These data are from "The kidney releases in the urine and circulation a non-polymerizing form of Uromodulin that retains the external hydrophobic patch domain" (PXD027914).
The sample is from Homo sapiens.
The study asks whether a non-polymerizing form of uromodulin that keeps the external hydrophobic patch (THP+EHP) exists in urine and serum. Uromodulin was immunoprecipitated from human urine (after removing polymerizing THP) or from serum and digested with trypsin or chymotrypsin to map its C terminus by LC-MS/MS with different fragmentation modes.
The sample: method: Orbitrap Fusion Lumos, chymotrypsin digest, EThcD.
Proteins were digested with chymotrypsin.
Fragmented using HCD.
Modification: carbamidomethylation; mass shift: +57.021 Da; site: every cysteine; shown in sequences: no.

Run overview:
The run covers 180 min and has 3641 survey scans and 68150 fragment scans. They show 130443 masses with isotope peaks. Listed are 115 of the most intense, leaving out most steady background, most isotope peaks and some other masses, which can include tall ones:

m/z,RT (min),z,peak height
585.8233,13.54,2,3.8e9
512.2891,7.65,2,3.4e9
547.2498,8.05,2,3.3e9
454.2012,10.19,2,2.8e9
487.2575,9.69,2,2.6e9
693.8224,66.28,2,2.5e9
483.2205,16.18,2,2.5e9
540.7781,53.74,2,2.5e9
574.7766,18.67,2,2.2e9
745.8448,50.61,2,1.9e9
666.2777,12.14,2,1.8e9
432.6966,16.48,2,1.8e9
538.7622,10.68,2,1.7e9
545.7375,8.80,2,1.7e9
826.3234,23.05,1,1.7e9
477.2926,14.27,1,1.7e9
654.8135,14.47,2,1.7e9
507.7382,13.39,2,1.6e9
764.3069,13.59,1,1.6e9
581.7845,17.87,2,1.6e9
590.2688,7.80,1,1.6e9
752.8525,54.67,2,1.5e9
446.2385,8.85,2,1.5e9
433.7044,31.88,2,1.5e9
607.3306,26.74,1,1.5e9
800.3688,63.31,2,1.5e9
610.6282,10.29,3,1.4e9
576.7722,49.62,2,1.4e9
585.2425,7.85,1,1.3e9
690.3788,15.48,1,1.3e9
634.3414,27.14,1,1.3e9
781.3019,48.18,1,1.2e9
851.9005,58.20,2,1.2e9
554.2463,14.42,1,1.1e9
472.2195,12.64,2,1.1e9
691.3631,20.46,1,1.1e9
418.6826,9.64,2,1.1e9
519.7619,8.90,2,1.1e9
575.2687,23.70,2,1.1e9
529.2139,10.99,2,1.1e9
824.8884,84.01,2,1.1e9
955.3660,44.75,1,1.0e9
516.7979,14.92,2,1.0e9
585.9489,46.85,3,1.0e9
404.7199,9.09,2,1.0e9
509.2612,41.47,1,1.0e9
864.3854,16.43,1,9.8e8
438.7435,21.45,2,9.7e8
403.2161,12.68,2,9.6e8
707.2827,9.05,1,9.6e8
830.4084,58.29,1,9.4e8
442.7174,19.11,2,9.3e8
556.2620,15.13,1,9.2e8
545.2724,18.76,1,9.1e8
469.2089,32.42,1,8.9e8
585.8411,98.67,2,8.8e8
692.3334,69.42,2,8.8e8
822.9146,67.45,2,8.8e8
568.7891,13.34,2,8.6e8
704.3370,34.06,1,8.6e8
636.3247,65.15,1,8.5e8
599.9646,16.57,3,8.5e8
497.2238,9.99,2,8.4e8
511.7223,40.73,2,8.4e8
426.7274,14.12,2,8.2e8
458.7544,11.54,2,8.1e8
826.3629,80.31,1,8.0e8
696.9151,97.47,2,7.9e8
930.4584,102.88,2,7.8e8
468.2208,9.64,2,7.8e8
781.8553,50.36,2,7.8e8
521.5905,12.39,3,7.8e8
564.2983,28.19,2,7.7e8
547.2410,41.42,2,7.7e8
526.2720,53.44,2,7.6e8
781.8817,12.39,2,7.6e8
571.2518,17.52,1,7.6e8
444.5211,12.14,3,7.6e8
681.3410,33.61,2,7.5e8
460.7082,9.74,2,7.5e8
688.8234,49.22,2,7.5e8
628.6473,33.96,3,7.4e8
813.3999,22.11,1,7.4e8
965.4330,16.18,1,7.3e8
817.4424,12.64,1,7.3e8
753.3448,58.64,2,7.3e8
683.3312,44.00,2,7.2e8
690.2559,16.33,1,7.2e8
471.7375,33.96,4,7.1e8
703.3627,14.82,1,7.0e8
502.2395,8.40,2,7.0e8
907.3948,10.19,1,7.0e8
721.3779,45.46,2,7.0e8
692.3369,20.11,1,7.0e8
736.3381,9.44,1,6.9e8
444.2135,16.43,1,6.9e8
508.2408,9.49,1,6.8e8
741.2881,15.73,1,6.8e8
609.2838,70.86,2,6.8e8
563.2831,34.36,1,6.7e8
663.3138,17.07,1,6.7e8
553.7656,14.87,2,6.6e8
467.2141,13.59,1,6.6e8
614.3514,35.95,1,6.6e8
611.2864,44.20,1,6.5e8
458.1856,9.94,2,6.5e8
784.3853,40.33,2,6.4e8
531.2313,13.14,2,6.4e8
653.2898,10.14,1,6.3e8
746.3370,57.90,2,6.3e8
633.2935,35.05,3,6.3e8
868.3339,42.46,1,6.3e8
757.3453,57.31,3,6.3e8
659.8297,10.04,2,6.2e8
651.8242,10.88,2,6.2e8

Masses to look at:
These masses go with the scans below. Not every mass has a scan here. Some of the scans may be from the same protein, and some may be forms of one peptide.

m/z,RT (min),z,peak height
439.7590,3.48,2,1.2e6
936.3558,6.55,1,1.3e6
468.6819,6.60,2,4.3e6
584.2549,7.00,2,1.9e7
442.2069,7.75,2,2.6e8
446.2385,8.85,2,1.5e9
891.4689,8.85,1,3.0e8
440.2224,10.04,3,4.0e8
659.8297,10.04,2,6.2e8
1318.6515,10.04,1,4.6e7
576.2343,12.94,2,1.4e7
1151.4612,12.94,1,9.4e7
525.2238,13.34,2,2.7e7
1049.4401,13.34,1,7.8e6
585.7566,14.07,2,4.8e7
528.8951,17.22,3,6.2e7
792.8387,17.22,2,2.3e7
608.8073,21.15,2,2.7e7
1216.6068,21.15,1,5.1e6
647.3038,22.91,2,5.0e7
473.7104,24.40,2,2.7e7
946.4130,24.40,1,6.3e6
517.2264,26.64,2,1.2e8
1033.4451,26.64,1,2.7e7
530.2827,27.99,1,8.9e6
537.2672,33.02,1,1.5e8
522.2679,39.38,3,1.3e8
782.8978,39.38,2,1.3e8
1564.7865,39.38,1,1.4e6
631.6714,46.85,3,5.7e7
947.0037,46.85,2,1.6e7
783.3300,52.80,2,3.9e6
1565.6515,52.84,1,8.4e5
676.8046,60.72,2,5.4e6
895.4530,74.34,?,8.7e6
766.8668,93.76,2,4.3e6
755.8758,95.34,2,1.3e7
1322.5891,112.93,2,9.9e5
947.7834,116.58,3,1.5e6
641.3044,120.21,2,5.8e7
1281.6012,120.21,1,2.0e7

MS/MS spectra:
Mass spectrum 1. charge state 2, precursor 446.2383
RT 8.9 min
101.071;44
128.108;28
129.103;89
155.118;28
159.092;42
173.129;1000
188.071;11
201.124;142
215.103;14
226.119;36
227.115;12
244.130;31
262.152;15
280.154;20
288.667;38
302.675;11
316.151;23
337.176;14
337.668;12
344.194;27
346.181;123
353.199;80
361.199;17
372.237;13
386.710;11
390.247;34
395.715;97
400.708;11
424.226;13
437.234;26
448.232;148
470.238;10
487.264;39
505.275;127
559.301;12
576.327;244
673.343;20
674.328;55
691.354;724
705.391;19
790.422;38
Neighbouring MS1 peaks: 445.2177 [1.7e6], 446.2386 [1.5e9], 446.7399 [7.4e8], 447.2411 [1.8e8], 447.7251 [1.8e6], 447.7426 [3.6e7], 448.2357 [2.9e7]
Call: TVDKSRW (99%)
Protein: Immunoglobulin gamma-1 heavy chain (P0DOX5) (or a close relative)
Fragment annotation: 159.09 imm(W); 173.13 a(2); 201.12 b(2); 215.10 internal-VD; 244.13 internal-DK; 280.15 y(4)-17^2+; 288.67 y(4)^2+; 316.15 b(3); 337.18 y(5)-18^2+; 337.67 y(5)-17^2+; 344.19 b(6)^2+; 346.18 y(5)^2+; 361.20 y(2); 372.24 internal-KSR; 386.71 y(6)-18^2+; 395.72 y(6)^2+; 437.23 precursor-18^2+; 448.23 y(3); 487.26 internal-DKSR; 559.30 y(4)-17; 576.33 y(4); 673.34 y(5)-18; 674.33 y(5)-17; 691.35 y(5); 790.42 y(6)

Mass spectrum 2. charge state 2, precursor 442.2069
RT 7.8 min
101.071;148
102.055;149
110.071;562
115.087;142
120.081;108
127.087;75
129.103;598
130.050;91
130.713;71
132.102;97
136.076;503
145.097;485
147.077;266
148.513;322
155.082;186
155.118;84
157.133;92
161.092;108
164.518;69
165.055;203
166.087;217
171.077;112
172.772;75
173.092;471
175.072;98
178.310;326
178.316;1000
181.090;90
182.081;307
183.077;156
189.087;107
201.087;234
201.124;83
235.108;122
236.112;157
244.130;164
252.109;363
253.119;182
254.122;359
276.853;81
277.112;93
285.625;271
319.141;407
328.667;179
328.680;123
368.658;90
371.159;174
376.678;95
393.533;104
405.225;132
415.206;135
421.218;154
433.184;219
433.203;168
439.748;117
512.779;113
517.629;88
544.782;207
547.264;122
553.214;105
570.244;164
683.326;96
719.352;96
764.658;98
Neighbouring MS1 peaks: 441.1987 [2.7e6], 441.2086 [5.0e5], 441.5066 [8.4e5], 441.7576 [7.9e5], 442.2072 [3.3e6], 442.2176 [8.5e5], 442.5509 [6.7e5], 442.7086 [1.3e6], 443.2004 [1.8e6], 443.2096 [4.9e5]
Call: EALHNHY (99%)
Protein: Immunoglobulin gamma-1 heavy chain (P0DOX5) (or a close relative)
Fragment annotation: 102.06 a(1); 110.07 imm(H); 136.08 imm(Y); 173.09 a(2); 182.08 y(1); 183.08 b(2)-18; 201.09 b(2); 277.11 y(4)-17^2+; 285.63 y(4)^2+; 319.14 y(2); 433.18 y(3); 433.20 precursor-18^2+; 547.26 b(5)-18; 553.21 y(4)-17; 570.24 y(4); 683.33 y(5)

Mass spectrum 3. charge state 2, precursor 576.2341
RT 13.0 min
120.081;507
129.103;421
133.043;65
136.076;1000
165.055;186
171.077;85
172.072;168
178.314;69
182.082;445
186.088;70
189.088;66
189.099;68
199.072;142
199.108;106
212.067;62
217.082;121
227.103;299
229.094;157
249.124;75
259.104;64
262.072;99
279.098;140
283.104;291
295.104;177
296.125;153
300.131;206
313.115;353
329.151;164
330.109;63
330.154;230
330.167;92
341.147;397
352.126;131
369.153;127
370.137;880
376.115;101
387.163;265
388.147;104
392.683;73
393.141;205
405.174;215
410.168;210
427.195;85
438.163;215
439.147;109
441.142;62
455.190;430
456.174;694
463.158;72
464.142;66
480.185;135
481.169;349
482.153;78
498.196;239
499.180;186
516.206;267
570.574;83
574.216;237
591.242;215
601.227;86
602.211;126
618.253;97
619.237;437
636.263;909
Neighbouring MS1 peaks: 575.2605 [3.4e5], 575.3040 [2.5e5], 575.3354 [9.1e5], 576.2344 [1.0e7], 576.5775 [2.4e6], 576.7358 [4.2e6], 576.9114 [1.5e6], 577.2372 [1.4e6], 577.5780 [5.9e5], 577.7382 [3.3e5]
Call: ESNGQPENNY (99%)
Protein: Immunoglobulin gamma-1 heavy chain (P0DOX5) (or a close relative)
Fragment annotation: 136.08 imm(Y); 172.07 internal-NG; 182.08 y(1); 186.09 internal-GQ; 189.09 a(2); 199.07 b(2)-18; 199.11 internal-PE-28; 217.08 b(2); 227.10 internal-PE; 229.09 internal-NN; 259.10 internal-SNG; 279.10 y(2)-17; 296.13 y(2); 300.13 internal-NGQ; 313.12 b(3)-18; 341.15 internal-PEN; 370.14 b(4)-18; 387.16 internal-SNGQ; 388.15 b(4); 393.14 y(3)-17; 410.17 y(3); 455.19 internal-PENN; 498.20 b(5)-18; 499.18 b(5)-17; 516.21 b(5); 618.25 y(5)-18; 619.24 y(5)-17; 636.26 y(5)

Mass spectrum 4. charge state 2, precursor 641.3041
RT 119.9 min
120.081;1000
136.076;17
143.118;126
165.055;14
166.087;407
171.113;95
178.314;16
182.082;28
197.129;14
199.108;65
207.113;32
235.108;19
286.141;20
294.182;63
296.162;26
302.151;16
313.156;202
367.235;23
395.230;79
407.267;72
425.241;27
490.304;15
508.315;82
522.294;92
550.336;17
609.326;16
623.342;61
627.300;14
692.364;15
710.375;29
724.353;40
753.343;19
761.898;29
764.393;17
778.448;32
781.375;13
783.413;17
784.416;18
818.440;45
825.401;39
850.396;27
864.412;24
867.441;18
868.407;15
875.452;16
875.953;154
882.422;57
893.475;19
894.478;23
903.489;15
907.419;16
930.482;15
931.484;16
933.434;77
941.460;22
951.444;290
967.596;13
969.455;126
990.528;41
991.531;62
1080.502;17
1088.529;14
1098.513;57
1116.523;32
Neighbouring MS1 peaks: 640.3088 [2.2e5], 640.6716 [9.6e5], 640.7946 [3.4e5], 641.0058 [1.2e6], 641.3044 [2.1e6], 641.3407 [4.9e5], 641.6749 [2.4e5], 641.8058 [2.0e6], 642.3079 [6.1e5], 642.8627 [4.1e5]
Call: TPPVLDSDGSFF (99%)
Protein: Immunoglobulin gamma-1 heavy chain (P0DOX5) (or a close relative)
Fragment annotation: 120.08 imm(F); 166.09 y(1); 171.11 a(2); 197.13 internal-PV; 199.11 b(2); 207.11 internal-SF-28; 235.11 internal-SF; 294.18 internal-PPV; 296.16 b(3); 313.16 y(2); 367.24 a(4); 395.23 b(4); 407.27 internal-PPVL; 425.24 internal-PVLD; 490.30 b(5)-18; 508.32 b(5); 522.29 internal-PPVLD; 609.33 internal-PPVLDS; 623.34 b(6); 627.30 internal-PVLDSD; 692.36 b(7)-18; 710.38 b(7); 825.40 b(8); 864.41 b(9)-18; 882.42 b(9); 941.46 a(10); 951.44 b(10)-18; 969.46 b(10); 1088.53 a(11); 1098.51 b(11)-18; 1116.52 b(11)

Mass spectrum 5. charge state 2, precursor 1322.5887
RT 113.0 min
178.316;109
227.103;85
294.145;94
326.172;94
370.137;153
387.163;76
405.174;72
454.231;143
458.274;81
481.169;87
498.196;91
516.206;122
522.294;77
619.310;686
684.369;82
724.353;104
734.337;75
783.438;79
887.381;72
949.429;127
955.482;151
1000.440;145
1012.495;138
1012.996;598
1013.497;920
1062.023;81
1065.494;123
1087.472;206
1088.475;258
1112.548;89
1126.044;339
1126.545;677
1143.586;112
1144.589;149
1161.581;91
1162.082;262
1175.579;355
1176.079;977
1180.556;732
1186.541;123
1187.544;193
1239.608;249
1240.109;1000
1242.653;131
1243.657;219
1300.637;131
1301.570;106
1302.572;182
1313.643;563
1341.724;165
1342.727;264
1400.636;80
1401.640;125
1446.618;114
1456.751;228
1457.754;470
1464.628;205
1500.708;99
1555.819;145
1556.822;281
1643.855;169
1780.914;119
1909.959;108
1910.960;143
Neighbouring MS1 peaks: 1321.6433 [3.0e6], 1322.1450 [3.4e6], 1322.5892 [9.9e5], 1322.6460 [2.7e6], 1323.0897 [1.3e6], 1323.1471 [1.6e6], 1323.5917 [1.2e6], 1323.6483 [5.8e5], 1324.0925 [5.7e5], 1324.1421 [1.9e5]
Call: ESNGQPEN[+0.9840]NYKTTPPVLDSDGSFF (30%); alternatively ESNGQPENN[+0.9840]YKTTPPVLDSDGSFF (25%)
Protein: Immunoglobulin gamma-1 heavy chain (P0DOX5) (or a close relative), if the peptide is right
Fragment annotation (best match): 370.14 b(4)-18; 498.20 b(5)-18; 516.21 b(5); 887.38 y(8); 1065.49 y(10)-18; 1180.56 y(11); 1446.62 b(13)-18; 1464.63 b(13)

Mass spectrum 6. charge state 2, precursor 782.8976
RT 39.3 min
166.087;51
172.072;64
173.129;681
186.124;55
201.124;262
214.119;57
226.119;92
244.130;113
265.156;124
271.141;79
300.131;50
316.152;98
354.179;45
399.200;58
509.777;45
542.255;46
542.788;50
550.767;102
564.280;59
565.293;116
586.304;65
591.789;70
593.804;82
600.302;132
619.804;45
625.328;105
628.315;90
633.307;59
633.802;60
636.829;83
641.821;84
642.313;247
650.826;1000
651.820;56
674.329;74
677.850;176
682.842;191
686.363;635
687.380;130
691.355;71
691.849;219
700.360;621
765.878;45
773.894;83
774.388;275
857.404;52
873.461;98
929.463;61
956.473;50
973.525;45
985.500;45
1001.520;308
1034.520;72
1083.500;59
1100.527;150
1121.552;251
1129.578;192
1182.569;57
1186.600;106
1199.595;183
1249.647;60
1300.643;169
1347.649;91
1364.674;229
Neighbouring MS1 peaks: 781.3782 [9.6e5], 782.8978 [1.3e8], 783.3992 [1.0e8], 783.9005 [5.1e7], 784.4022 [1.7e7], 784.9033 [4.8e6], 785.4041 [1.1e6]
Relative to scan 1, this peptide measures about 673.32 Da heavier. Shared peaks include that scan's b(2) and b(3). Moved by the same mass, divided by the ion's charge: scan 1's y(2) to 1034.52 (y(8) here), y(3) to 1121.55 (y(9) here), y(4) to 1249.65 (y(10) here), y(4)^2+ to 625.33 (y(10)^2+ here), y(5) to 1364.67 (y(11) here).
Call: TVDKSRWQQGNVF (99%)
Protein: Immunoglobulin gamma-1 heavy chain (P0DOX5) (or a close relative)
Fragment annotation: 166.09 y(1); 172.07 internal-GN; 173.13 a(2); 186.12 internal-NV-28; 201.12 b(2); 214.12 internal-NV; 244.13 internal-DK; 265.16 y(2); 271.14 internal-GNV; 300.13 internal-QGN; 316.15 b(3); 399.20 internal-QGNV; 564.28 y(5); 565.29 b(9)^2+; 593.80 b(10)^2+; 625.33 y(10)^2+; 641.82 b(11)-18^2+; 642.31 b(11)-17^2+; 650.83 b(11)^2+; 674.33 y(11)-17^2+; 682.84 y(11)^2+; 687.38 b(6); 691.36 b(12)-18^2+; 691.85 b(12)-17^2+; 700.36 b(12)^2+; 773.89 precursor-18^2+; 774.39 precursor-17^2+; 873.46 b(7); 973.53 a(8); 1001.52 b(8); 1034.52 y(8); 1121.55 y(9); 1129.58 b(9); 1186.60 b(10); 1249.65 y(10); 1300.64 b(11); 1347.65 y(11)-17; 1364.67 y(11)

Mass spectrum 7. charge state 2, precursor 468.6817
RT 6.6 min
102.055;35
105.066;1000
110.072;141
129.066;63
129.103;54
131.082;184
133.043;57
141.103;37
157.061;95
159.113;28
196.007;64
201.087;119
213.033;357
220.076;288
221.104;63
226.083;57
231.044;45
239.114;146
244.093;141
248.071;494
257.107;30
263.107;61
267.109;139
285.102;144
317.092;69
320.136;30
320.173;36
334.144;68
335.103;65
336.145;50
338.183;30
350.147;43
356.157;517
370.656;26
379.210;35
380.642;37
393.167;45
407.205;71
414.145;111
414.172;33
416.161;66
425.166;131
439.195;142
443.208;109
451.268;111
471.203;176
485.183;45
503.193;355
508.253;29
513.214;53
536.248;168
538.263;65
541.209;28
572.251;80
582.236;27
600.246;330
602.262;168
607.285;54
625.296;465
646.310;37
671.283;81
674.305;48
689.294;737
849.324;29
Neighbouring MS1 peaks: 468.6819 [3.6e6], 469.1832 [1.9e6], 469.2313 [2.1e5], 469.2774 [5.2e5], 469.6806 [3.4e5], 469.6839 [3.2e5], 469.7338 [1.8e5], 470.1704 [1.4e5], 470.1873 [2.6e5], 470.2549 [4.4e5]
Call: SCSVM[+15.9949]HEA (99%)
Protein: Immunoglobulin gamma-1 heavy chain (P0DOX5) (or a close relative)
Fragment annotation: 102.06 imm(E); 110.07 imm(H); 133.04 imm(C(cam)); 201.09 y(2)-18; 220.08 a(2); 248.07 b(2); 317.09 b(3)-18; 334.14 internal-SVM[+15.9949]; 335.10 b(3); 336.15 y(6)-18^2+; 356.16 y(3); 393.17 y(7)-64^2+; 414.15 internal-M[+15.9949]HE; 416.16 b(4)-18; 425.17 y(7)^2+; 439.20 y(4)-64; 471.20 internal-SVM[+15.9949]H; 485.18 y(4)-18; 503.19 y(4); 513.21 internal-VM[+15.9949]HE; 538.26 y(5)-64; 602.26 y(5); 625.30 y(6)-64; 671.28 y(6)-18; 689.29 y(6); 849.32 y(7)

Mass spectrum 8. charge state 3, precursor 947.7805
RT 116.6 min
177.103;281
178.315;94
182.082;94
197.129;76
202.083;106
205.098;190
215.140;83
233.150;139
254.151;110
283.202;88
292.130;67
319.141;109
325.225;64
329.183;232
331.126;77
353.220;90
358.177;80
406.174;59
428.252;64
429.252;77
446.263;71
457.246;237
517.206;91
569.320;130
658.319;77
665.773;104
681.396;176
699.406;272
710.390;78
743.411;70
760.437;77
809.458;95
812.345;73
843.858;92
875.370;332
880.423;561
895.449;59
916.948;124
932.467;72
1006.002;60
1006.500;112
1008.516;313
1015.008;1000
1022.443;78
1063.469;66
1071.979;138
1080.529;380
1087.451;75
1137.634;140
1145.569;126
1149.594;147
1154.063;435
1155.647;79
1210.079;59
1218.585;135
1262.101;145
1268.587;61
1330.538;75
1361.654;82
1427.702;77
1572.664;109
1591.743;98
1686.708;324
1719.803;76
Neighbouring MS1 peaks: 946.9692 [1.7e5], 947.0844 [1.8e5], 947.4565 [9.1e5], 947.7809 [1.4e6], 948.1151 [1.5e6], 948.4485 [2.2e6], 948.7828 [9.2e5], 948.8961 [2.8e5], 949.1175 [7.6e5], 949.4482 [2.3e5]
Call: GFNSEFMPVIQTESEHKPPVNGSYF (99%)
Protein: Ester hydrolase C11orf54 (C11orf54, Q9H0W9)
Fragment annotation: 177.10 a(2); 197.13 internal-PV; 202.08 internal-NS; 205.10 b(2); 319.14 b(3); 331.13 internal-NSE; 406.17 b(4); 517.21 b(5)-18; 880.42 y(8); 916.95 y(16)^2+; 1006.00 y(18)-18^2+; 1006.50 y(18)-17^2+; 1008.52 y(9); 1015.01 y(18)^2+; 1080.53 y(19)^2+; 1145.57 y(10); 1154.06 y(20)^2+; 1210.08 y(21)-17^2+; 1218.59 y(21)^2+; 1262.10 y(22)^2+; 1361.65 y(12); 1591.74 y(14); 1719.80 y(15)

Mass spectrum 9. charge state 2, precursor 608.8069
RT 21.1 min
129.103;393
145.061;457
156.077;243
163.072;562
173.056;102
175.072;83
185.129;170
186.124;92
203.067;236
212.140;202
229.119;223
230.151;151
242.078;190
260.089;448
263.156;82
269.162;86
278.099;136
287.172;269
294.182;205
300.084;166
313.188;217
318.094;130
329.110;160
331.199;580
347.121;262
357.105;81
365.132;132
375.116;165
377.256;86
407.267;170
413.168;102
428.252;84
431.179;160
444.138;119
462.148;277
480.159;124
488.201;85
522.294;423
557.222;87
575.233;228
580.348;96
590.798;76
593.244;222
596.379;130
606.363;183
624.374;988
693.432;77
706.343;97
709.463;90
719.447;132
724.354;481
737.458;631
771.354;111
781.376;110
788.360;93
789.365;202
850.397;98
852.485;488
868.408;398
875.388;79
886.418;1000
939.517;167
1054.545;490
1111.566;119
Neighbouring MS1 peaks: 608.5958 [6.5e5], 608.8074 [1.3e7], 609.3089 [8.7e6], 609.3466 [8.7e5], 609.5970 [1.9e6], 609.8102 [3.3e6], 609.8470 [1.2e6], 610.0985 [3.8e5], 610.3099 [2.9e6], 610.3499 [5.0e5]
Call: KTTPPVLDSDGS (99%)
Protein: Immunoglobulin gamma-1 heavy chain (P0DOX5) (or a close relative)
Fragment annotation: 145.06 y(2)-18; 163.07 y(2); 173.06 internal-DG; 175.07 internal-DS-28; 203.07 internal-DS; 212.14 b(2)-18; 229.12 internal-LD; 230.15 b(2); 260.09 y(3)-18; 278.10 y(3); 294.18 internal-PPV; 300.08 internal-DSD-18; 313.19 b(3)-18; 318.09 internal-DSD; 331.20 b(3); 347.12 y(4)-18; 365.13 y(4); 375.12 internal-DSDG; 407.27 internal-PPVL; 428.25 b(4); 431.18 internal-LDSD; 462.15 y(5)-18; 480.16 y(5); 522.29 internal-PPVLD; 575.23 y(6)-18; 593.24 y(6); 596.38 a(6); 606.36 b(6)-18; 624.37 b(6); 709.46 a(7); 719.45 b(7)-18; 737.46 b(7); 771.35 y(8)-18; 789.37 y(8); 852.49 b(8); 868.41 y(9)-18; 886.42 y(9); 939.52 b(9); 1054.55 b(10); 1111.57 b(11)

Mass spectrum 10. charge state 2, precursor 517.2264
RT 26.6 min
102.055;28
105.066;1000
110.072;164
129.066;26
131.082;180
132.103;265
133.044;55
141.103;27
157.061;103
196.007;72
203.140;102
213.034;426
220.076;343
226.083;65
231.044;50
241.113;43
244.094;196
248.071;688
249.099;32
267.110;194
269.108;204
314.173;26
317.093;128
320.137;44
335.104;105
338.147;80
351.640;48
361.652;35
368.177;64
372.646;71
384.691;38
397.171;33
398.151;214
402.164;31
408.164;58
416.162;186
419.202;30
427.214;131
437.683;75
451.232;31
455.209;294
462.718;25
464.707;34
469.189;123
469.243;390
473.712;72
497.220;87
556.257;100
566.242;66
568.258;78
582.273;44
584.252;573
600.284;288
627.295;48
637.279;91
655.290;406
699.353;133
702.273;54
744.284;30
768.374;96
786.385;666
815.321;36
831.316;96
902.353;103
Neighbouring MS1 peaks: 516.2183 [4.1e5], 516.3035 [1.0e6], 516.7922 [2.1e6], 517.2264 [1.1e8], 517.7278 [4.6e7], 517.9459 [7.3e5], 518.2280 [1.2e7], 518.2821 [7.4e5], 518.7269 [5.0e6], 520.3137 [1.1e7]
Compared with scan 7, the neutral mass is about 97.09 Da heavier. Recurring here: scan 7's b(2) and b(3). Moved by the same mass, divided by the ion's charge: scan 7's y(4) to 600.28 (y(5) here), y(5) to 699.35 (y(6) here), y(6) to 786.39 (y(7) here), y(7)^2+ to 473.71 (y(8)^2+ here).
Call: SCSVMHEAL (99%)
Protein: Immunoglobulin gamma-1 heavy chain (P0DOX5) (or a close relative)
Fragment annotation: 102.06 imm(E); 110.07 imm(H); 132.10 y(1); 133.04 imm(C(cam)); 203.14 y(2); 220.08 a(2); 241.11 internal-MH-28; 248.07 b(2); 249.10 internal-HE-18; 267.11 internal-HE; 269.11 internal-MH; 314.17 y(3)-18; 317.09 b(3)-18; 320.14 internal-HEA-18; 335.10 b(3); 338.15 internal-HEA; 351.64 b(6)^2+; 368.18 internal-VMH; 384.69 y(7)-18^2+; 398.15 internal-MHE; 416.16 b(7)^2+; 451.23 y(4)-18; 455.21 internal-SVMH; 464.71 y(8)-18^2+; 469.19 internal-MHEA; 469.24 y(4); 473.71 y(8)^2+; 497.22 internal-VMHE; 582.27 y(5)-18; 600.28 y(5); 699.35 y(6); 702.27 b(6); 768.37 y(7)-18; 786.39 y(7); 831.32 b(7); 902.35 b(8)

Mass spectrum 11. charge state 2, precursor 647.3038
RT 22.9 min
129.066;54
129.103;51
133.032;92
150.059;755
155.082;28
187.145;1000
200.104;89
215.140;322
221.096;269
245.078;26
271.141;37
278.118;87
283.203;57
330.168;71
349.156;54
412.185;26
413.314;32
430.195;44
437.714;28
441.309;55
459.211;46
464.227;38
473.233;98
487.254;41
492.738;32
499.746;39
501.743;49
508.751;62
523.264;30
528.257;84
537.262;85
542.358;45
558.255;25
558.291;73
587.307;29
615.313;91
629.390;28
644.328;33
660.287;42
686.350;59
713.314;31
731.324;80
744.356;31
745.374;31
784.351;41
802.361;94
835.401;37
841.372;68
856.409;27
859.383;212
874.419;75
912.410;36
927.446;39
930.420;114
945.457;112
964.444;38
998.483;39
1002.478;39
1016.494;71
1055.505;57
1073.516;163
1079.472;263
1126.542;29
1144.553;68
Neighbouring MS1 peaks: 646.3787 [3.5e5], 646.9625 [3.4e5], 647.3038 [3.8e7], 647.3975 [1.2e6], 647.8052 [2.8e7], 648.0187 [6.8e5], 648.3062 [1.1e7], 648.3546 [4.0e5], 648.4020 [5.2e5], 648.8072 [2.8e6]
Call: no reliable match

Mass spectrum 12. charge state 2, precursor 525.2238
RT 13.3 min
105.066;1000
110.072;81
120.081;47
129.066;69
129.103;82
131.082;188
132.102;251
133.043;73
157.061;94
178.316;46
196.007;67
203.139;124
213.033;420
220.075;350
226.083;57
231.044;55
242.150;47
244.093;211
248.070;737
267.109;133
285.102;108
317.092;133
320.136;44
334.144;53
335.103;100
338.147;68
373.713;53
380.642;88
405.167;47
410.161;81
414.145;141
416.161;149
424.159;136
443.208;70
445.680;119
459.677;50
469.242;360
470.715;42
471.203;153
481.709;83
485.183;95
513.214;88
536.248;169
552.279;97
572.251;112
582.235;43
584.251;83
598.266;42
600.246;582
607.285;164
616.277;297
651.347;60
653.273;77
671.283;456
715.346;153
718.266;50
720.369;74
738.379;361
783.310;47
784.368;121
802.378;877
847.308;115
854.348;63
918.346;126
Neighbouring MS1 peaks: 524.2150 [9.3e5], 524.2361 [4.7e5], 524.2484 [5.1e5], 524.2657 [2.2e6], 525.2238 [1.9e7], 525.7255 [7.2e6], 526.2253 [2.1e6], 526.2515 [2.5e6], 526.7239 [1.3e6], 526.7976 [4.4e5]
Against scan 10, the neutral mass is about 15.99 Da heavier. Shared peaks include scan 10's b(2), b(3), y(1), y(2) and y(4). Moved by the same mass, divided by the ion's charge: scan 10's b(6) to 718.27, b(7) to 847.31, b(7)^2+ to 424.16, b(8) to 918.35, y(5) to 616.28.
Call: SCSVM[+15.9949]HEAL (99%)
Protein: Immunoglobulin gamma-1 heavy chain (P0DOX5) (or a close relative)
Fragment annotation: 110.07 imm(H); 132.10 y(1); 133.04 imm(C(cam)); 203.14 y(2); 220.08 a(2); 248.07 b(2); 267.11 internal-HE; 285.10 internal-M[+15.9949]H; 317.09 b(3)-18; 320.14 internal-HEA-18; 334.14 internal-SVM[+15.9949]; 335.10 b(3); 338.15 internal-HEA; 414.15 internal-M[+15.9949]HE; 416.16 b(4)-18; 424.16 b(7)^2+; 459.68 b(8)^2+; 469.24 y(4); 471.20 internal-SVM[+15.9949]H; 481.71 y(8)^2+; 485.18 internal-M[+15.9949]HEA; 513.21 internal-VM[+15.9949]HE; 552.28 y(5)-64; 598.27 y(5)-18; 616.28 y(5); 651.35 y(6)-64; 715.35 y(6); 718.27 b(6); 738.38 y(7)-64; 783.31 b(7)-64; 784.37 y(7)-18; 802.38 y(7); 847.31 b(7); 854.35 b(8)-64; 918.35 b(8)

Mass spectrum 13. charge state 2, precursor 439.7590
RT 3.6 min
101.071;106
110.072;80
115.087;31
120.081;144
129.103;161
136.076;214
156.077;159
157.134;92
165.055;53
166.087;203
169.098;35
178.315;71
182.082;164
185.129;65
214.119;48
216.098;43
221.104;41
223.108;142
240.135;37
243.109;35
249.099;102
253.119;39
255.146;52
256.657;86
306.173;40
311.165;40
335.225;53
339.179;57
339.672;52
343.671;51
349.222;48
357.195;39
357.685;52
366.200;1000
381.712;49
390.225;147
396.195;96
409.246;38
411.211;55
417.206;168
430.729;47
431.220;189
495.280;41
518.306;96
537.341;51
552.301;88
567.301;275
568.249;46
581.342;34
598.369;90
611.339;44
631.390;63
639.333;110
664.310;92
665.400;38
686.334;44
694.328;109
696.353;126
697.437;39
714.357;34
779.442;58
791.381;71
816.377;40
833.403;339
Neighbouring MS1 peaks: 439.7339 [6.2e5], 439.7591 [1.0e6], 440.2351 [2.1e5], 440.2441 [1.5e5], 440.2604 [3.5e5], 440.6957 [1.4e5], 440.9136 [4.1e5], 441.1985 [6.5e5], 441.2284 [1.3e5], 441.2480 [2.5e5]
Call: VNQKKVY (99%)
Protein: Ester hydrolase C11orf54 (C11orf54, Q9H0W9)
Fragment annotation: 101.07 imm(Q); 136.08 imm(Y); 182.08 y(1); 214.12 b(2); 349.22 b(6)^2+; 381.71 y(6)-17^2+; 390.23 y(6)^2+; 409.25 y(3); 537.34 y(4); 581.34 b(5)-17; 598.37 b(5); 665.40 y(5); 697.44 b(6); 779.44 y(6)

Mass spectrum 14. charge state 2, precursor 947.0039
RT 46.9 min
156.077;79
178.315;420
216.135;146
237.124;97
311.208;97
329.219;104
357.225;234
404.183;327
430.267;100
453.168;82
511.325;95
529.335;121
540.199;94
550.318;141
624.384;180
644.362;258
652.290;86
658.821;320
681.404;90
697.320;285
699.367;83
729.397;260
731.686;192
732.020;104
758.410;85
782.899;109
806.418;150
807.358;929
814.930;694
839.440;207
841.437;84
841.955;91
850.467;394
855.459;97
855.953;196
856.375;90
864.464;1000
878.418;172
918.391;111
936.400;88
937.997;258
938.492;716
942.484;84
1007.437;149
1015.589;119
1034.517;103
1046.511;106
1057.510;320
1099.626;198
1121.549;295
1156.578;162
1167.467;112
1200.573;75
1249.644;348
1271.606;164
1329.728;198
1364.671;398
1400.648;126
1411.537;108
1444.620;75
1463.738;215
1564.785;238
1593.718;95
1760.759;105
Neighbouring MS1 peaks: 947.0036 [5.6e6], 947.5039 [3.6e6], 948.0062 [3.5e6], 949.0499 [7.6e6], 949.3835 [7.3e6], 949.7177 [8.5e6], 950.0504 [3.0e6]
Compared with scan 6, this peptide measures about 328.21 Da heavier. Shared peaks include that scan's y(8), y(9), y(10) and y(11). Moved by the same mass, divided by the ion's charge: that scan's b(2) to 529.34 (b(5) here), b(3) to 644.36 (b(6) here), b(6) to 1015.59 (b(9) here), b(8) to 1329.73 (b(11) here), b(9)^2+ to 729.40 (b(12)^2+ here).
Call: SKLTVDKSRWQQGNVF (99%)
Protein: Immunoglobulin gamma-1 heavy chain (P0DOX5) (or a close relative)
Fragment annotation: 216.14 b(2); 311.21 b(3)-18; 329.22 b(3); 430.27 b(4); 511.33 b(5)-18; 529.34 b(5); 644.36 b(6); 729.40 b(12)^2+; 782.90 y(13)^2+; 806.42 b(14)-17^2+; 814.93 b(14)^2+; 839.44 y(14)^2+; 855.46 b(15)-18^2+; 855.95 b(15)-17^2+; 864.46 b(15)^2+; 878.42 y(7); 938.00 precursor-18^2+; 938.49 precursor-17^2+; 1015.59 b(9); 1034.52 y(8); 1121.55 y(9); 1249.64 y(10); 1329.73 b(11); 1364.67 y(11); 1463.74 y(12); 1564.79 y(13)

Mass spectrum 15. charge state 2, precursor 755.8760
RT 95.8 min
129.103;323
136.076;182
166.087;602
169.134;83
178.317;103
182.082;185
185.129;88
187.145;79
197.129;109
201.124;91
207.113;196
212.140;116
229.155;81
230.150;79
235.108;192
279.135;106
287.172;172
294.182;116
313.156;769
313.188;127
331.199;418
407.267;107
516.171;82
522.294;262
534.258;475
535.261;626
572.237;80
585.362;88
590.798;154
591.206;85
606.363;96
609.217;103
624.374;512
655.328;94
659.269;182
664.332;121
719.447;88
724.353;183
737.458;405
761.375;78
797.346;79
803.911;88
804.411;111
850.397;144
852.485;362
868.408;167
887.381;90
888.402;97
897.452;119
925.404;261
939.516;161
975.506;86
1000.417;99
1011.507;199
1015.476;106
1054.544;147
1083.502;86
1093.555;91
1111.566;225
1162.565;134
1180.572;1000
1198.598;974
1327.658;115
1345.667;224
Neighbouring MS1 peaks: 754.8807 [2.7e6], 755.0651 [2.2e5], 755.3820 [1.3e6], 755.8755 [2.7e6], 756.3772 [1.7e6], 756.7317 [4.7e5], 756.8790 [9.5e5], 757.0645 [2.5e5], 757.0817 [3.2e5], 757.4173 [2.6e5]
Compared with scan 4, the neutral mass is about 229.14 Da heavier. Shared peaks include that scan's y(1) and y(2). Shifted by that mass: that scan's b(4) to 624.37 (b(6) here), b(5) to 737.46 (b(7) here), b(6) to 852.49 (b(8) here), b(7) to 939.52 (b(9) here), b(8) to 1054.54 (b(10) here).
Call: KTTPPVLDSDGSFF (99%)
Protein: Immunoglobulin gamma-1 heavy chain (P0DOX5) (or a close relative)
Fragment annotation: 166.09 y(1); 169.13 internal-PV-28; 197.13 internal-PV; 207.11 internal-SF-28; 212.14 b(2)-18; 230.15 b(2); 235.11 internal-SF; 294.18 internal-PPV; 313.16 y(2); 313.19 b(3)-18; 331.20 b(3); 407.27 internal-PPVL; 522.29 internal-PPVLD; 572.24 y(5); 590.80 b(12)-18^2+; 606.36 b(6)-18; 624.37 b(6); 659.27 y(6); 664.33 b(13)-18^2+; 719.45 b(7)-18; 737.46 b(7); 852.49 b(8); 887.38 y(8); 939.52 b(9); 1054.54 b(10); 1083.50 y(10); 1093.56 b(11)-18; 1111.57 b(11); 1198.60 b(12); 1327.66 b(13)-18; 1345.67 b(13)

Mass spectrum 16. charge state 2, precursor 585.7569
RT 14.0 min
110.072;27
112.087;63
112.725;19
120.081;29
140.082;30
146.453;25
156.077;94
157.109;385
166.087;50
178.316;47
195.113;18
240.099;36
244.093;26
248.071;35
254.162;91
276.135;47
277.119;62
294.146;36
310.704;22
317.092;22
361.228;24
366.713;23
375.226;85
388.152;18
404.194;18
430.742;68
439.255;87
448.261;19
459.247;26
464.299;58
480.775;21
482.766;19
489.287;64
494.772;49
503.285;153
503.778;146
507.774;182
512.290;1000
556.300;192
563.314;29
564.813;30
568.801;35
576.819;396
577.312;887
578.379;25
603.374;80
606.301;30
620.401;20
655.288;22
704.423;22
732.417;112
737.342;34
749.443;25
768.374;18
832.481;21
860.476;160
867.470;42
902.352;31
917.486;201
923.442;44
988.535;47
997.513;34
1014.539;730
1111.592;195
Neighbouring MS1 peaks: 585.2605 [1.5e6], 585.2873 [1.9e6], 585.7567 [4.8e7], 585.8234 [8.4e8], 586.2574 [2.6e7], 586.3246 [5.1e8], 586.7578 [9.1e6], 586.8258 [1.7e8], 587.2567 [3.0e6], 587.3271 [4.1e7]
Call: SCSVMHEALH (30%)
Protein: Immunoglobulin gamma-1 heavy chain (P0DOX5) (or a close relative), if the peptide is right
Fragment annotation: 110.07 imm(H); 156.08 y(1); 248.07 b(2); 317.09 b(3)-18; 606.30 y(5); 737.34 y(6); 902.35 b(8); 923.44 y(8)

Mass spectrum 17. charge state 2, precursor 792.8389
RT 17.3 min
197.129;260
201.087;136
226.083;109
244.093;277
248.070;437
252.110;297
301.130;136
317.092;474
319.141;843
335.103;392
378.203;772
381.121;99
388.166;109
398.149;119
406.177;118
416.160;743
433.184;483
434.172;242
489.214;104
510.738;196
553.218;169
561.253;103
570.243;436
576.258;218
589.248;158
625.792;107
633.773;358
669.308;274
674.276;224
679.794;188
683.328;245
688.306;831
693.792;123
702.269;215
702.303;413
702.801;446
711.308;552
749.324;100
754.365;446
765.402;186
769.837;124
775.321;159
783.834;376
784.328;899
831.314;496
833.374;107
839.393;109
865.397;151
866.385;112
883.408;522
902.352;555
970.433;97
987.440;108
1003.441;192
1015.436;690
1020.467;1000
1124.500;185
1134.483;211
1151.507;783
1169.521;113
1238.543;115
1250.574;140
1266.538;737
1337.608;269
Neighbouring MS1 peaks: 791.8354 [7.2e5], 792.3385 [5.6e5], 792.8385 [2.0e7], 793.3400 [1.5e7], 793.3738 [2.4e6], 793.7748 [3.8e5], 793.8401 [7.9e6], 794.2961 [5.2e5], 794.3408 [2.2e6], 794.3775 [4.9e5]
Compared with scan 10, the neutral mass is about 551.22 Da heavier. Shared peaks include that scan's b(2), b(3), b(6), b(7), b(7)^2+ and b(8). Moved by the same mass: that scan's y(1) to 683.33 (y(5) here), y(2) to 754.37 (y(6) here), y(4) to 1020.47 (y(8) here), y(5) to 1151.51 (y(9) here), y(6) to 1250.57 (y(10) here).
Call: SCSVMHEALHNHY (99%)
Protein: Immunoglobulin gamma-1 heavy chain (P0DOX5) (or a close relative)
Fragment annotation: 201.09 internal-EA; 248.07 b(2); 252.11 internal-HN; 301.13 y(2)-18; 317.09 b(3)-18; 319.14 y(2); 335.10 b(3); 398.15 internal-MHE; 406.18 a(4); 416.16 b(7)^2+; 433.18 y(3); 434.17 b(4); 510.74 y(8)^2+; 553.22 y(4)-17; 570.24 y(4); 576.26 y(9)^2+; 625.79 y(10)^2+; 633.77 b(11)^2+; 669.31 y(11)^2+; 674.28 a(6); 683.33 y(5); 693.79 b(12)-17^2+; 702.27 b(6); 702.30 b(12)^2+; 702.80 b(12)^2+ M+1; 749.32 y(12)^2+; 754.37 y(6); 783.83 precursor-18^2+; 784.33 precursor-17^2+; 831.31 b(7); 865.40 y(7)-18; 866.39 y(7)-17; 883.41 y(7); 902.35 b(8); 987.44 a(9); 1003.44 y(8)-17; 1015.44 b(9); 1020.47 y(8); 1134.48 b(10)-18; 1151.51 y(9); 1238.54 a(11); 1250.57 y(10); 1266.54 b(11); 1337.61 y(11)

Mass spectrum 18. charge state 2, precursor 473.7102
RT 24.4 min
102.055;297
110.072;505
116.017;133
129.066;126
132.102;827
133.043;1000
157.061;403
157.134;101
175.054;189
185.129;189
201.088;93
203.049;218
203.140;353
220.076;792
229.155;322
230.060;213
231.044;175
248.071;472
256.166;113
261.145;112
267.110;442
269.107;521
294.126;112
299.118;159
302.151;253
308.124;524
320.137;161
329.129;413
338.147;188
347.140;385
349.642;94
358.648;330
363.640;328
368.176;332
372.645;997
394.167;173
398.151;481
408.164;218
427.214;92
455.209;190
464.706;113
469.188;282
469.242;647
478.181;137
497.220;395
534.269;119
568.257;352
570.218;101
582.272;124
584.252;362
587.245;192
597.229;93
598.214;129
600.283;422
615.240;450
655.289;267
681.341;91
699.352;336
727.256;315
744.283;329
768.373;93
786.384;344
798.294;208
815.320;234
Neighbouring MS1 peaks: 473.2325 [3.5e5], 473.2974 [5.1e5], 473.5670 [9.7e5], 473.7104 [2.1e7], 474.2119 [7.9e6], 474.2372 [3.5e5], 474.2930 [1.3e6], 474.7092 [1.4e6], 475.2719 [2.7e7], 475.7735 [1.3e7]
Relative to scan 10, the neutral mass is about 87.03 Da lighter. The peaks in common include scan 10's y(1), y(2), y(4), y(5), y(6) and y(7). Moved by the same mass, divided by the ion's charge: scan 10's b(3) to 248.07 (b(2) here), b(6) to 615.24 (b(5) here), b(6)^2+ to 308.12 (b(5)^2+ here), b(7) to 744.28 (b(6) here), b(7)^2+ to 372.65 (b(6)^2+ here).
Call: CSVMHEAL (99%)
Protein: Immunoglobulin gamma-1 heavy chain (P0DOX5) (or a close relative)
Fragment annotation: 102.06 imm(E); 110.07 imm(H); 132.10 y(1); 133.04 a(1); 185.13 y(2)-18; 201.09 internal-EA; 203.14 y(2); 220.08 a(2); 230.06 b(2)-18; 248.07 b(2); 267.11 internal-HE; 269.11 internal-MH; 299.12 b(5)-18^2+; 308.12 b(5)^2+; 320.14 internal-HEA-18; 329.13 b(3)-18; 338.15 internal-HEA; 347.14 b(3); 363.64 b(6)-18^2+; 368.18 internal-VMH; 372.65 b(6)^2+; 398.15 internal-MHE; 408.16 b(7)^2+; 455.21 internal-SVMH; 464.71 precursor-18^2+; 469.19 internal-MHEA; 469.24 y(4); 478.18 b(4); 497.22 internal-VMHE; 582.27 y(5)-18; 587.25 a(5); 597.23 b(5)-18; 600.28 y(5); 615.24 b(5); 681.34 y(6)-18; 699.35 y(6); 744.28 b(6); 768.37 y(7)-18; 786.38 y(7); 815.32 b(7)

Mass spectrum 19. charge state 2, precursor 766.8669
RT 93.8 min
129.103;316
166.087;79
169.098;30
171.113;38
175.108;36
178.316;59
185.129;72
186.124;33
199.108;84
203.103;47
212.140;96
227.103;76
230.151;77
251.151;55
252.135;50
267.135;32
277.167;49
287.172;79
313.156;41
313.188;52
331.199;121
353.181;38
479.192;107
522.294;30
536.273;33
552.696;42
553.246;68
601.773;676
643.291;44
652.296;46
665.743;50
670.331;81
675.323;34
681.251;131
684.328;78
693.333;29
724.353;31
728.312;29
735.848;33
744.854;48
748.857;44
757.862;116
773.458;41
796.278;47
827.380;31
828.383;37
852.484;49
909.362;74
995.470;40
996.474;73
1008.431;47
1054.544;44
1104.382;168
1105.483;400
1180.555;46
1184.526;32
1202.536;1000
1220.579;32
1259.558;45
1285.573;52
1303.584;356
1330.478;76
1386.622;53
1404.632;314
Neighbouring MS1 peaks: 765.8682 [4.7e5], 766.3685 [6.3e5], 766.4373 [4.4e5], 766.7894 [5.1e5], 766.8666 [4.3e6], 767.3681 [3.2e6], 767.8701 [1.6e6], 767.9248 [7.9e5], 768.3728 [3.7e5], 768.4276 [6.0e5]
Call: unassigned

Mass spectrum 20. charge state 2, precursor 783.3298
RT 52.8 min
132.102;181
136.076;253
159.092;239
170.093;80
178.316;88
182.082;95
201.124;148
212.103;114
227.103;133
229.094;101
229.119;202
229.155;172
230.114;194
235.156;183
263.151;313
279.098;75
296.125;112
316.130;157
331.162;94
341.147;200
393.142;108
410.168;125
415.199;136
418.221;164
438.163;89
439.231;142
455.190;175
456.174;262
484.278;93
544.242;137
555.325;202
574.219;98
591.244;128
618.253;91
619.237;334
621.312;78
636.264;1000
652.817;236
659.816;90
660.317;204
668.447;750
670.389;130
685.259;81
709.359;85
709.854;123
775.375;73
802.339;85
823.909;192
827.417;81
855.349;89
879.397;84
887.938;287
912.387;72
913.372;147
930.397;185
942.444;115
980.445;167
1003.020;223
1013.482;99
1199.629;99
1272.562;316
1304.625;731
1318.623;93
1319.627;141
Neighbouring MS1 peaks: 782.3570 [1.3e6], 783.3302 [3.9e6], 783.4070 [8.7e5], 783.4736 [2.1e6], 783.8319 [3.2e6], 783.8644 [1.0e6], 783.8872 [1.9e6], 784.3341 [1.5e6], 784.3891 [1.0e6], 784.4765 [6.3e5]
Relative to scan 3, the neutral mass is about 414.19 Da heavier. Recurring here: that scan's y(1), y(2), y(3) and y(5). Shifted by that mass: that scan's b(4) to 802.34 (b(7) here), b(5) to 930.40 (b(8) here).
Call: VEWESNGQPENNY (99%)
Protein: Immunoglobulin gamma-1 heavy chain (P0DOX5) (or a close relative)
Fragment annotation: 136.08 imm(Y); 159.09 imm(W); 182.08 y(1); 201.12 a(2); 229.12 b(2); 279.10 y(2)-17; 296.13 y(2); 341.15 internal-PEN; 393.14 y(3)-17; 410.17 y(3); 415.20 b(3); 455.19 internal-PENN; 544.24 b(4); 618.25 y(5)-18; 619.24 y(5)-17; 636.26 y(5); 802.34 b(7); 912.39 b(8)-18; 913.37 b(8)-17; 930.40 b(8)

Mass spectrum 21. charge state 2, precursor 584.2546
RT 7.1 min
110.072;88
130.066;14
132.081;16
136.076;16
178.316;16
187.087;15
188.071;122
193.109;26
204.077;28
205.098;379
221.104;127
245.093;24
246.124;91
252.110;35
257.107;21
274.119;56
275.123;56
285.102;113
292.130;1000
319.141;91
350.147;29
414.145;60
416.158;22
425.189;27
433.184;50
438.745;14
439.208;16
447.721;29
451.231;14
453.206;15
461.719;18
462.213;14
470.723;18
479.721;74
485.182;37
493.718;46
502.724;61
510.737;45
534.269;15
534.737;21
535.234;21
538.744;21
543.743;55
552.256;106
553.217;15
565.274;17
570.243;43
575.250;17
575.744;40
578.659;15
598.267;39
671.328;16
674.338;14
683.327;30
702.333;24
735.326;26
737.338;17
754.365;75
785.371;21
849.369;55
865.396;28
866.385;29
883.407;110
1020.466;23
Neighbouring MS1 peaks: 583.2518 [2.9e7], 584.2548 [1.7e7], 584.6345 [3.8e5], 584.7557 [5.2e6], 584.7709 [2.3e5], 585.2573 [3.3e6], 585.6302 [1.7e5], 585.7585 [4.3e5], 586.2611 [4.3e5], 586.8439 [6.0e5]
Compared with scan 2, this peptide measures about 284.10 Da heavier. Recurring here: scan 2's y(2), y(3), y(4) and y(5). Moved by the same mass: scan 2's b(2) to 485.18 (b(4) here).
Call: M[+15.9949]HEALHNHY (99%)
Protein: Immunoglobulin gamma-1 heavy chain (P0DOX5) (or a close relative)
Fragment annotation: 110.07 imm(H); 136.08 imm(Y); 221.10 b(2)-64; 257.11 a(2); 285.10 b(2); 319.14 y(2); 350.15 b(3)-64; 414.15 b(3); 416.16 y(3)-17; 425.19 b(7)^2+; 433.18 y(3); 451.23 internal-HEAL; 485.18 b(4); 493.72 b(8)^2+; 510.74 y(8)^2+; 534.27 b(5)-64; 552.26 precursor-64^2+; 553.22 y(4)-17; 570.24 y(4); 575.25 precursor-18^2+; 575.74 precursor-17^2+; 598.27 b(5); 671.33 b(6)-64; 683.33 y(5); 735.33 b(6); 737.34 y(6)-17; 754.37 y(6); 785.37 b(7)-64; 849.37 b(7); 865.40 y(7)-18; 866.39 y(7)-17; 883.41 y(7); 1020.47 y(8)

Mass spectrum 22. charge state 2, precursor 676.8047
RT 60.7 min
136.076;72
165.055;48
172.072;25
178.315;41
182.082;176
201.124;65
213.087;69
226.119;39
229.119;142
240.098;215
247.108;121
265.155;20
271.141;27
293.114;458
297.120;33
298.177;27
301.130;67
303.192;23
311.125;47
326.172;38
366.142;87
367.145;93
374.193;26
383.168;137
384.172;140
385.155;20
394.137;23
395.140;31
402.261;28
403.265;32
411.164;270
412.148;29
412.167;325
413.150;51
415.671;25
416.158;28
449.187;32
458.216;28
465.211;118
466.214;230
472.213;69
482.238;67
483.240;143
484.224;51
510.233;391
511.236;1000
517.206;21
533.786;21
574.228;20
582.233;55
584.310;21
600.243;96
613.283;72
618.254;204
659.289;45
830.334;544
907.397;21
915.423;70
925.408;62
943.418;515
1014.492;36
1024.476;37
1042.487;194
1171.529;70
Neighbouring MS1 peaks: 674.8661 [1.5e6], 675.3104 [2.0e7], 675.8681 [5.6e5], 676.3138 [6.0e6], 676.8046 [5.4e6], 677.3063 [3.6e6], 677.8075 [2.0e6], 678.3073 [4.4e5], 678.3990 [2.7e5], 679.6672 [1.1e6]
Call: HYDTTPDIVEY (99%)
Protein: Ester hydrolase C11orf54 (C11orf54, Q9H0W9)
Fragment annotation: 136.08 imm(Y); 182.08 y(1); 293.11 y(2)-18; 301.13 b(2); 311.13 y(2); 326.17 internal-PDI; 415.67 b(7)^2+; 416.16 b(3); 472.21 b(8)^2+; 517.21 b(4); 600.24 b(5)-18; 618.25 b(5); 830.33 b(7); 915.42 a(8); 925.41 b(8)-18; 943.42 b(8); 1014.49 a(9); 1024.48 b(9)-18; 1042.49 b(9); 1171.53 b(10)

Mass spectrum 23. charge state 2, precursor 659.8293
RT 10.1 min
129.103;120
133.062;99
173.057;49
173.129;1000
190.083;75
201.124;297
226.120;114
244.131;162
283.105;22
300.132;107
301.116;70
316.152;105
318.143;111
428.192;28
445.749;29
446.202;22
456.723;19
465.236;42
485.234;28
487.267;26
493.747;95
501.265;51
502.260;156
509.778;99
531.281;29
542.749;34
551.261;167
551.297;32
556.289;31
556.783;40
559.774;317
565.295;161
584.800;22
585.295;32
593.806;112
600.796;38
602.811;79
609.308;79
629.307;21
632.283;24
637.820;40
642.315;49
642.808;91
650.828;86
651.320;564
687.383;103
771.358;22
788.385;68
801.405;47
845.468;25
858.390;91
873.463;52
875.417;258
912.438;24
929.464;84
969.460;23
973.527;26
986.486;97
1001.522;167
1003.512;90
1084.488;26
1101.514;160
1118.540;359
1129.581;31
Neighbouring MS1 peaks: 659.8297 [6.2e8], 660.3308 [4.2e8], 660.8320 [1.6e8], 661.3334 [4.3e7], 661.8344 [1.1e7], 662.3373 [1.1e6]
Against scan 6, the neutral mass is about 246.14 Da lighter. Shared peaks include scan 6's b(2), b(3), b(6), b(7), b(8), b(9), b(9)^2+ and b(10)^2+. Moved by the same mass, divided by the ion's charge: that scan's y(5) to 318.14 (y(3) here), y(8) to 788.39 (y(6) here), y(9) to 875.42 (y(7) here), y(10) to 1003.51 (y(8) here), y(10)^2+ to 502.26 (y(8)^2+ here).
Call: TVDKSRWQQGN (99%)
Protein: Immunoglobulin gamma-1 heavy chain (P0DOX5) (or a close relative)
Fragment annotation: 133.06 y(1); 173.06 y(2)-17; 173.13 a(2); 190.08 y(2); 201.12 b(2); 244.13 internal-DK; 300.13 y(3)-18; 301.12 y(3)-17; 316.15 b(3); 318.14 y(3); 428.19 y(4)-18; 446.20 y(4); 487.27 internal-DKSR; 493.75 y(8)-17^2+; 501.27 b(8)^2+; 502.26 y(8)^2+; 531.28 b(5); 551.26 y(9)-17^2+; 556.29 b(9)-18^2+; 556.78 b(9)-17^2+; 559.77 y(9)^2+; 565.30 b(9)^2+; 584.80 b(10)-18^2+; 585.30 b(10)-17^2+; 593.81 b(10)^2+; 600.80 y(10)-17^2+; 609.31 y(10)^2+; 632.28 y(5); 650.83 precursor-18^2+; 651.32 precursor-17^2+; 687.38 b(6); 771.36 y(6)-17; 788.39 y(6); 845.47 a(7); 858.39 y(7)-17; 873.46 b(7); 875.42 y(7); 973.53 a(8); 986.49 y(8)-17; 1001.52 b(8); 1003.51 y(8); 1101.51 y(9)-17; 1118.54 y(9); 1129.58 b(9)

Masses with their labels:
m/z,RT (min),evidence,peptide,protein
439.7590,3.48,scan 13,VNQKKVY,C11orf54
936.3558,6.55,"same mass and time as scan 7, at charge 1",SCSVM[+15.9949]HEA,Immunoglobulin gamma-1 heavy chain (P0DOX5) (or a close relative)
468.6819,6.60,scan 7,SCSVM[+15.9949]HEA,Immunoglobulin gamma-1 heavy chain (P0DOX5) (or a close relative)
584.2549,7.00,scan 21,M[+15.9949]HEALHNHY,Immunoglobulin gamma-1 heavy chain (P0DOX5) (or a close relative)
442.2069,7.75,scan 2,EALHNHY,Immunoglobulin gamma-1 heavy chain (P0DOX5) (or a close relative)
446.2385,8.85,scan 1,TVDKSRW,Immunoglobulin gamma-1 heavy chain (P0DOX5) (or a close relative)
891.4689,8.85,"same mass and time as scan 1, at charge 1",TVDKSRW,Immunoglobulin gamma-1 heavy chain (P0DOX5) (or a close relative)
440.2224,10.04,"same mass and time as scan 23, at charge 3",TVDKSRWQQGN,Immunoglobulin gamma-1 heavy chain (P0DOX5) (or a close relative)
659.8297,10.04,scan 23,TVDKSRWQQGN,Immunoglobulin gamma-1 heavy chain (P0DOX5) (or a close relative)
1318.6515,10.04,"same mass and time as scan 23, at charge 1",TVDKSRWQQGN,Immunoglobulin gamma-1 heavy chain (P0DOX5) (or a close relative)
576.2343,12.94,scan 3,ESNGQPENNY,Immunoglobulin gamma-1 heavy chain (P0DOX5) (or a close relative)
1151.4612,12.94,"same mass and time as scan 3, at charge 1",ESNGQPENNY,Immunoglobulin gamma-1 heavy chain (P0DOX5) (or a close relative)
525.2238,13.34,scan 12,SCSVM[+15.9949]HEAL,Immunoglobulin gamma-1 heavy chain (P0DOX5) (or a close relative)
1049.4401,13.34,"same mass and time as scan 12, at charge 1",SCSVM[+15.9949]HEAL,Immunoglobulin gamma-1 heavy chain (P0DOX5) (or a close relative)
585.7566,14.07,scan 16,SCSVMHEALH (only a guess),"Immunoglobulin gamma-1 heavy chain (P0DOX5) (or a close relative), if the peptide is right"
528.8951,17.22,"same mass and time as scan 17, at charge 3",SCSVMHEALHNHY,Immunoglobulin gamma-1 heavy chain (P0DOX5) (or a close relative)
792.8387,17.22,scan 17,SCSVMHEALHNHY,Immunoglobulin gamma-1 heavy chain (P0DOX5) (or a close relative)
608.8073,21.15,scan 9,KTTPPVLDSDGS,Immunoglobulin gamma-1 heavy chain (P0DOX5) (or a close relative)
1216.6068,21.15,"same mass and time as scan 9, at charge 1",KTTPPVLDSDGS,Immunoglobulin gamma-1 heavy chain (P0DOX5) (or a close relative)
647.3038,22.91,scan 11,unknown,-
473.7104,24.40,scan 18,CSVMHEAL,Immunoglobulin gamma-1 heavy chain (P0DOX5) (or a close relative)
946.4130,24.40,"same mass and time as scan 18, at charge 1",CSVMHEAL,Immunoglobulin gamma-1 heavy chain (P0DOX5) (or a close relative)
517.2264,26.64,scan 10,SCSVMHEAL,Immunoglobulin gamma-1 heavy chain (P0DOX5) (or a close relative)
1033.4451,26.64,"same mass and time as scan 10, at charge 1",SCSVMHEAL,Immunoglobulin gamma-1 heavy chain (P0DOX5) (or a close relative)
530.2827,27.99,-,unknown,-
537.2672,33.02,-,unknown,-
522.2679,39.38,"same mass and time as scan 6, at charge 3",TVDKSRWQQGNVF,Immunoglobulin gamma-1 heavy chain (P0DOX5) (or a close relative)
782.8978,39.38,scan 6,TVDKSRWQQGNVF,Immunoglobulin gamma-1 heavy chain (P0DOX5) (or a close relative)
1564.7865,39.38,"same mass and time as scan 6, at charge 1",TVDKSRWQQGNVF,Immunoglobulin gamma-1 heavy chain (P0DOX5) (or a close relative)
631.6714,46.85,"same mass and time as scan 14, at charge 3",SKLTVDKSRWQQGNVF,Immunoglobulin gamma-1 heavy chain (P0DOX5) (or a close relative)
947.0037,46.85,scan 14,SKLTVDKSRWQQGNVF,Immunoglobulin gamma-1 heavy chain (P0DOX5) (or a close relative)
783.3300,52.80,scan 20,VEWESNGQPENNY,Immunoglobulin gamma-1 heavy chain (P0DOX5) (or a close relative)
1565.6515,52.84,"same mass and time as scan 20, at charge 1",VEWESNGQPENNY,Immunoglobulin gamma-1 heavy chain (P0DOX5) (or a close relative)
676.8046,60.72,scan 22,HYDTTPDIVEY,C11orf54
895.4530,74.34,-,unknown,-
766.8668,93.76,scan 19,unknown,-
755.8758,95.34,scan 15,KTTPPVLDSDGSFF,Immunoglobulin gamma-1 heavy chain (P0DOX5) (or a close relative)
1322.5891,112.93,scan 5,ESNGQPEN[+0.9840]NYKTTPPVLDSDGSFF (only a guess),"Immunoglobulin gamma-1 heavy chain (P0DOX5) (or a close relative), if the peptide is right"
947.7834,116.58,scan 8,GFNSEFMPVIQTESEHKPPVNGSYF,C11orf54
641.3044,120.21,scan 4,TPPVLDSDGSFF,Immunoglobulin gamma-1 heavy chain (P0DOX5) (or a close relative)
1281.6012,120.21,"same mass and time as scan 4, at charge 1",TPPVLDSDGSFF,Immunoglobulin gamma-1 heavy chain (P0DOX5) (or a close relative)

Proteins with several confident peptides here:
- Scans 1, 2, 3, 4, 6, 7, 9, 10, 12, 14, 15, 17, 18, 20, 21 and 23: 15 peptides of Immunoglobulin gamma-1 heavy chain (P0DOX5). These scans cover residues 381-407 and 410-438 of its 449 residues. Each could also come from a close relative. Scans 5 and 16 may belong here too.
- Scans 8, 13 and 22: 3 peptides of Ester hydrolase C11orf54 (C11orf54, Q9H0W9). These scans cover residues 72-78, 106-130 and 280-290 of its 315 residues.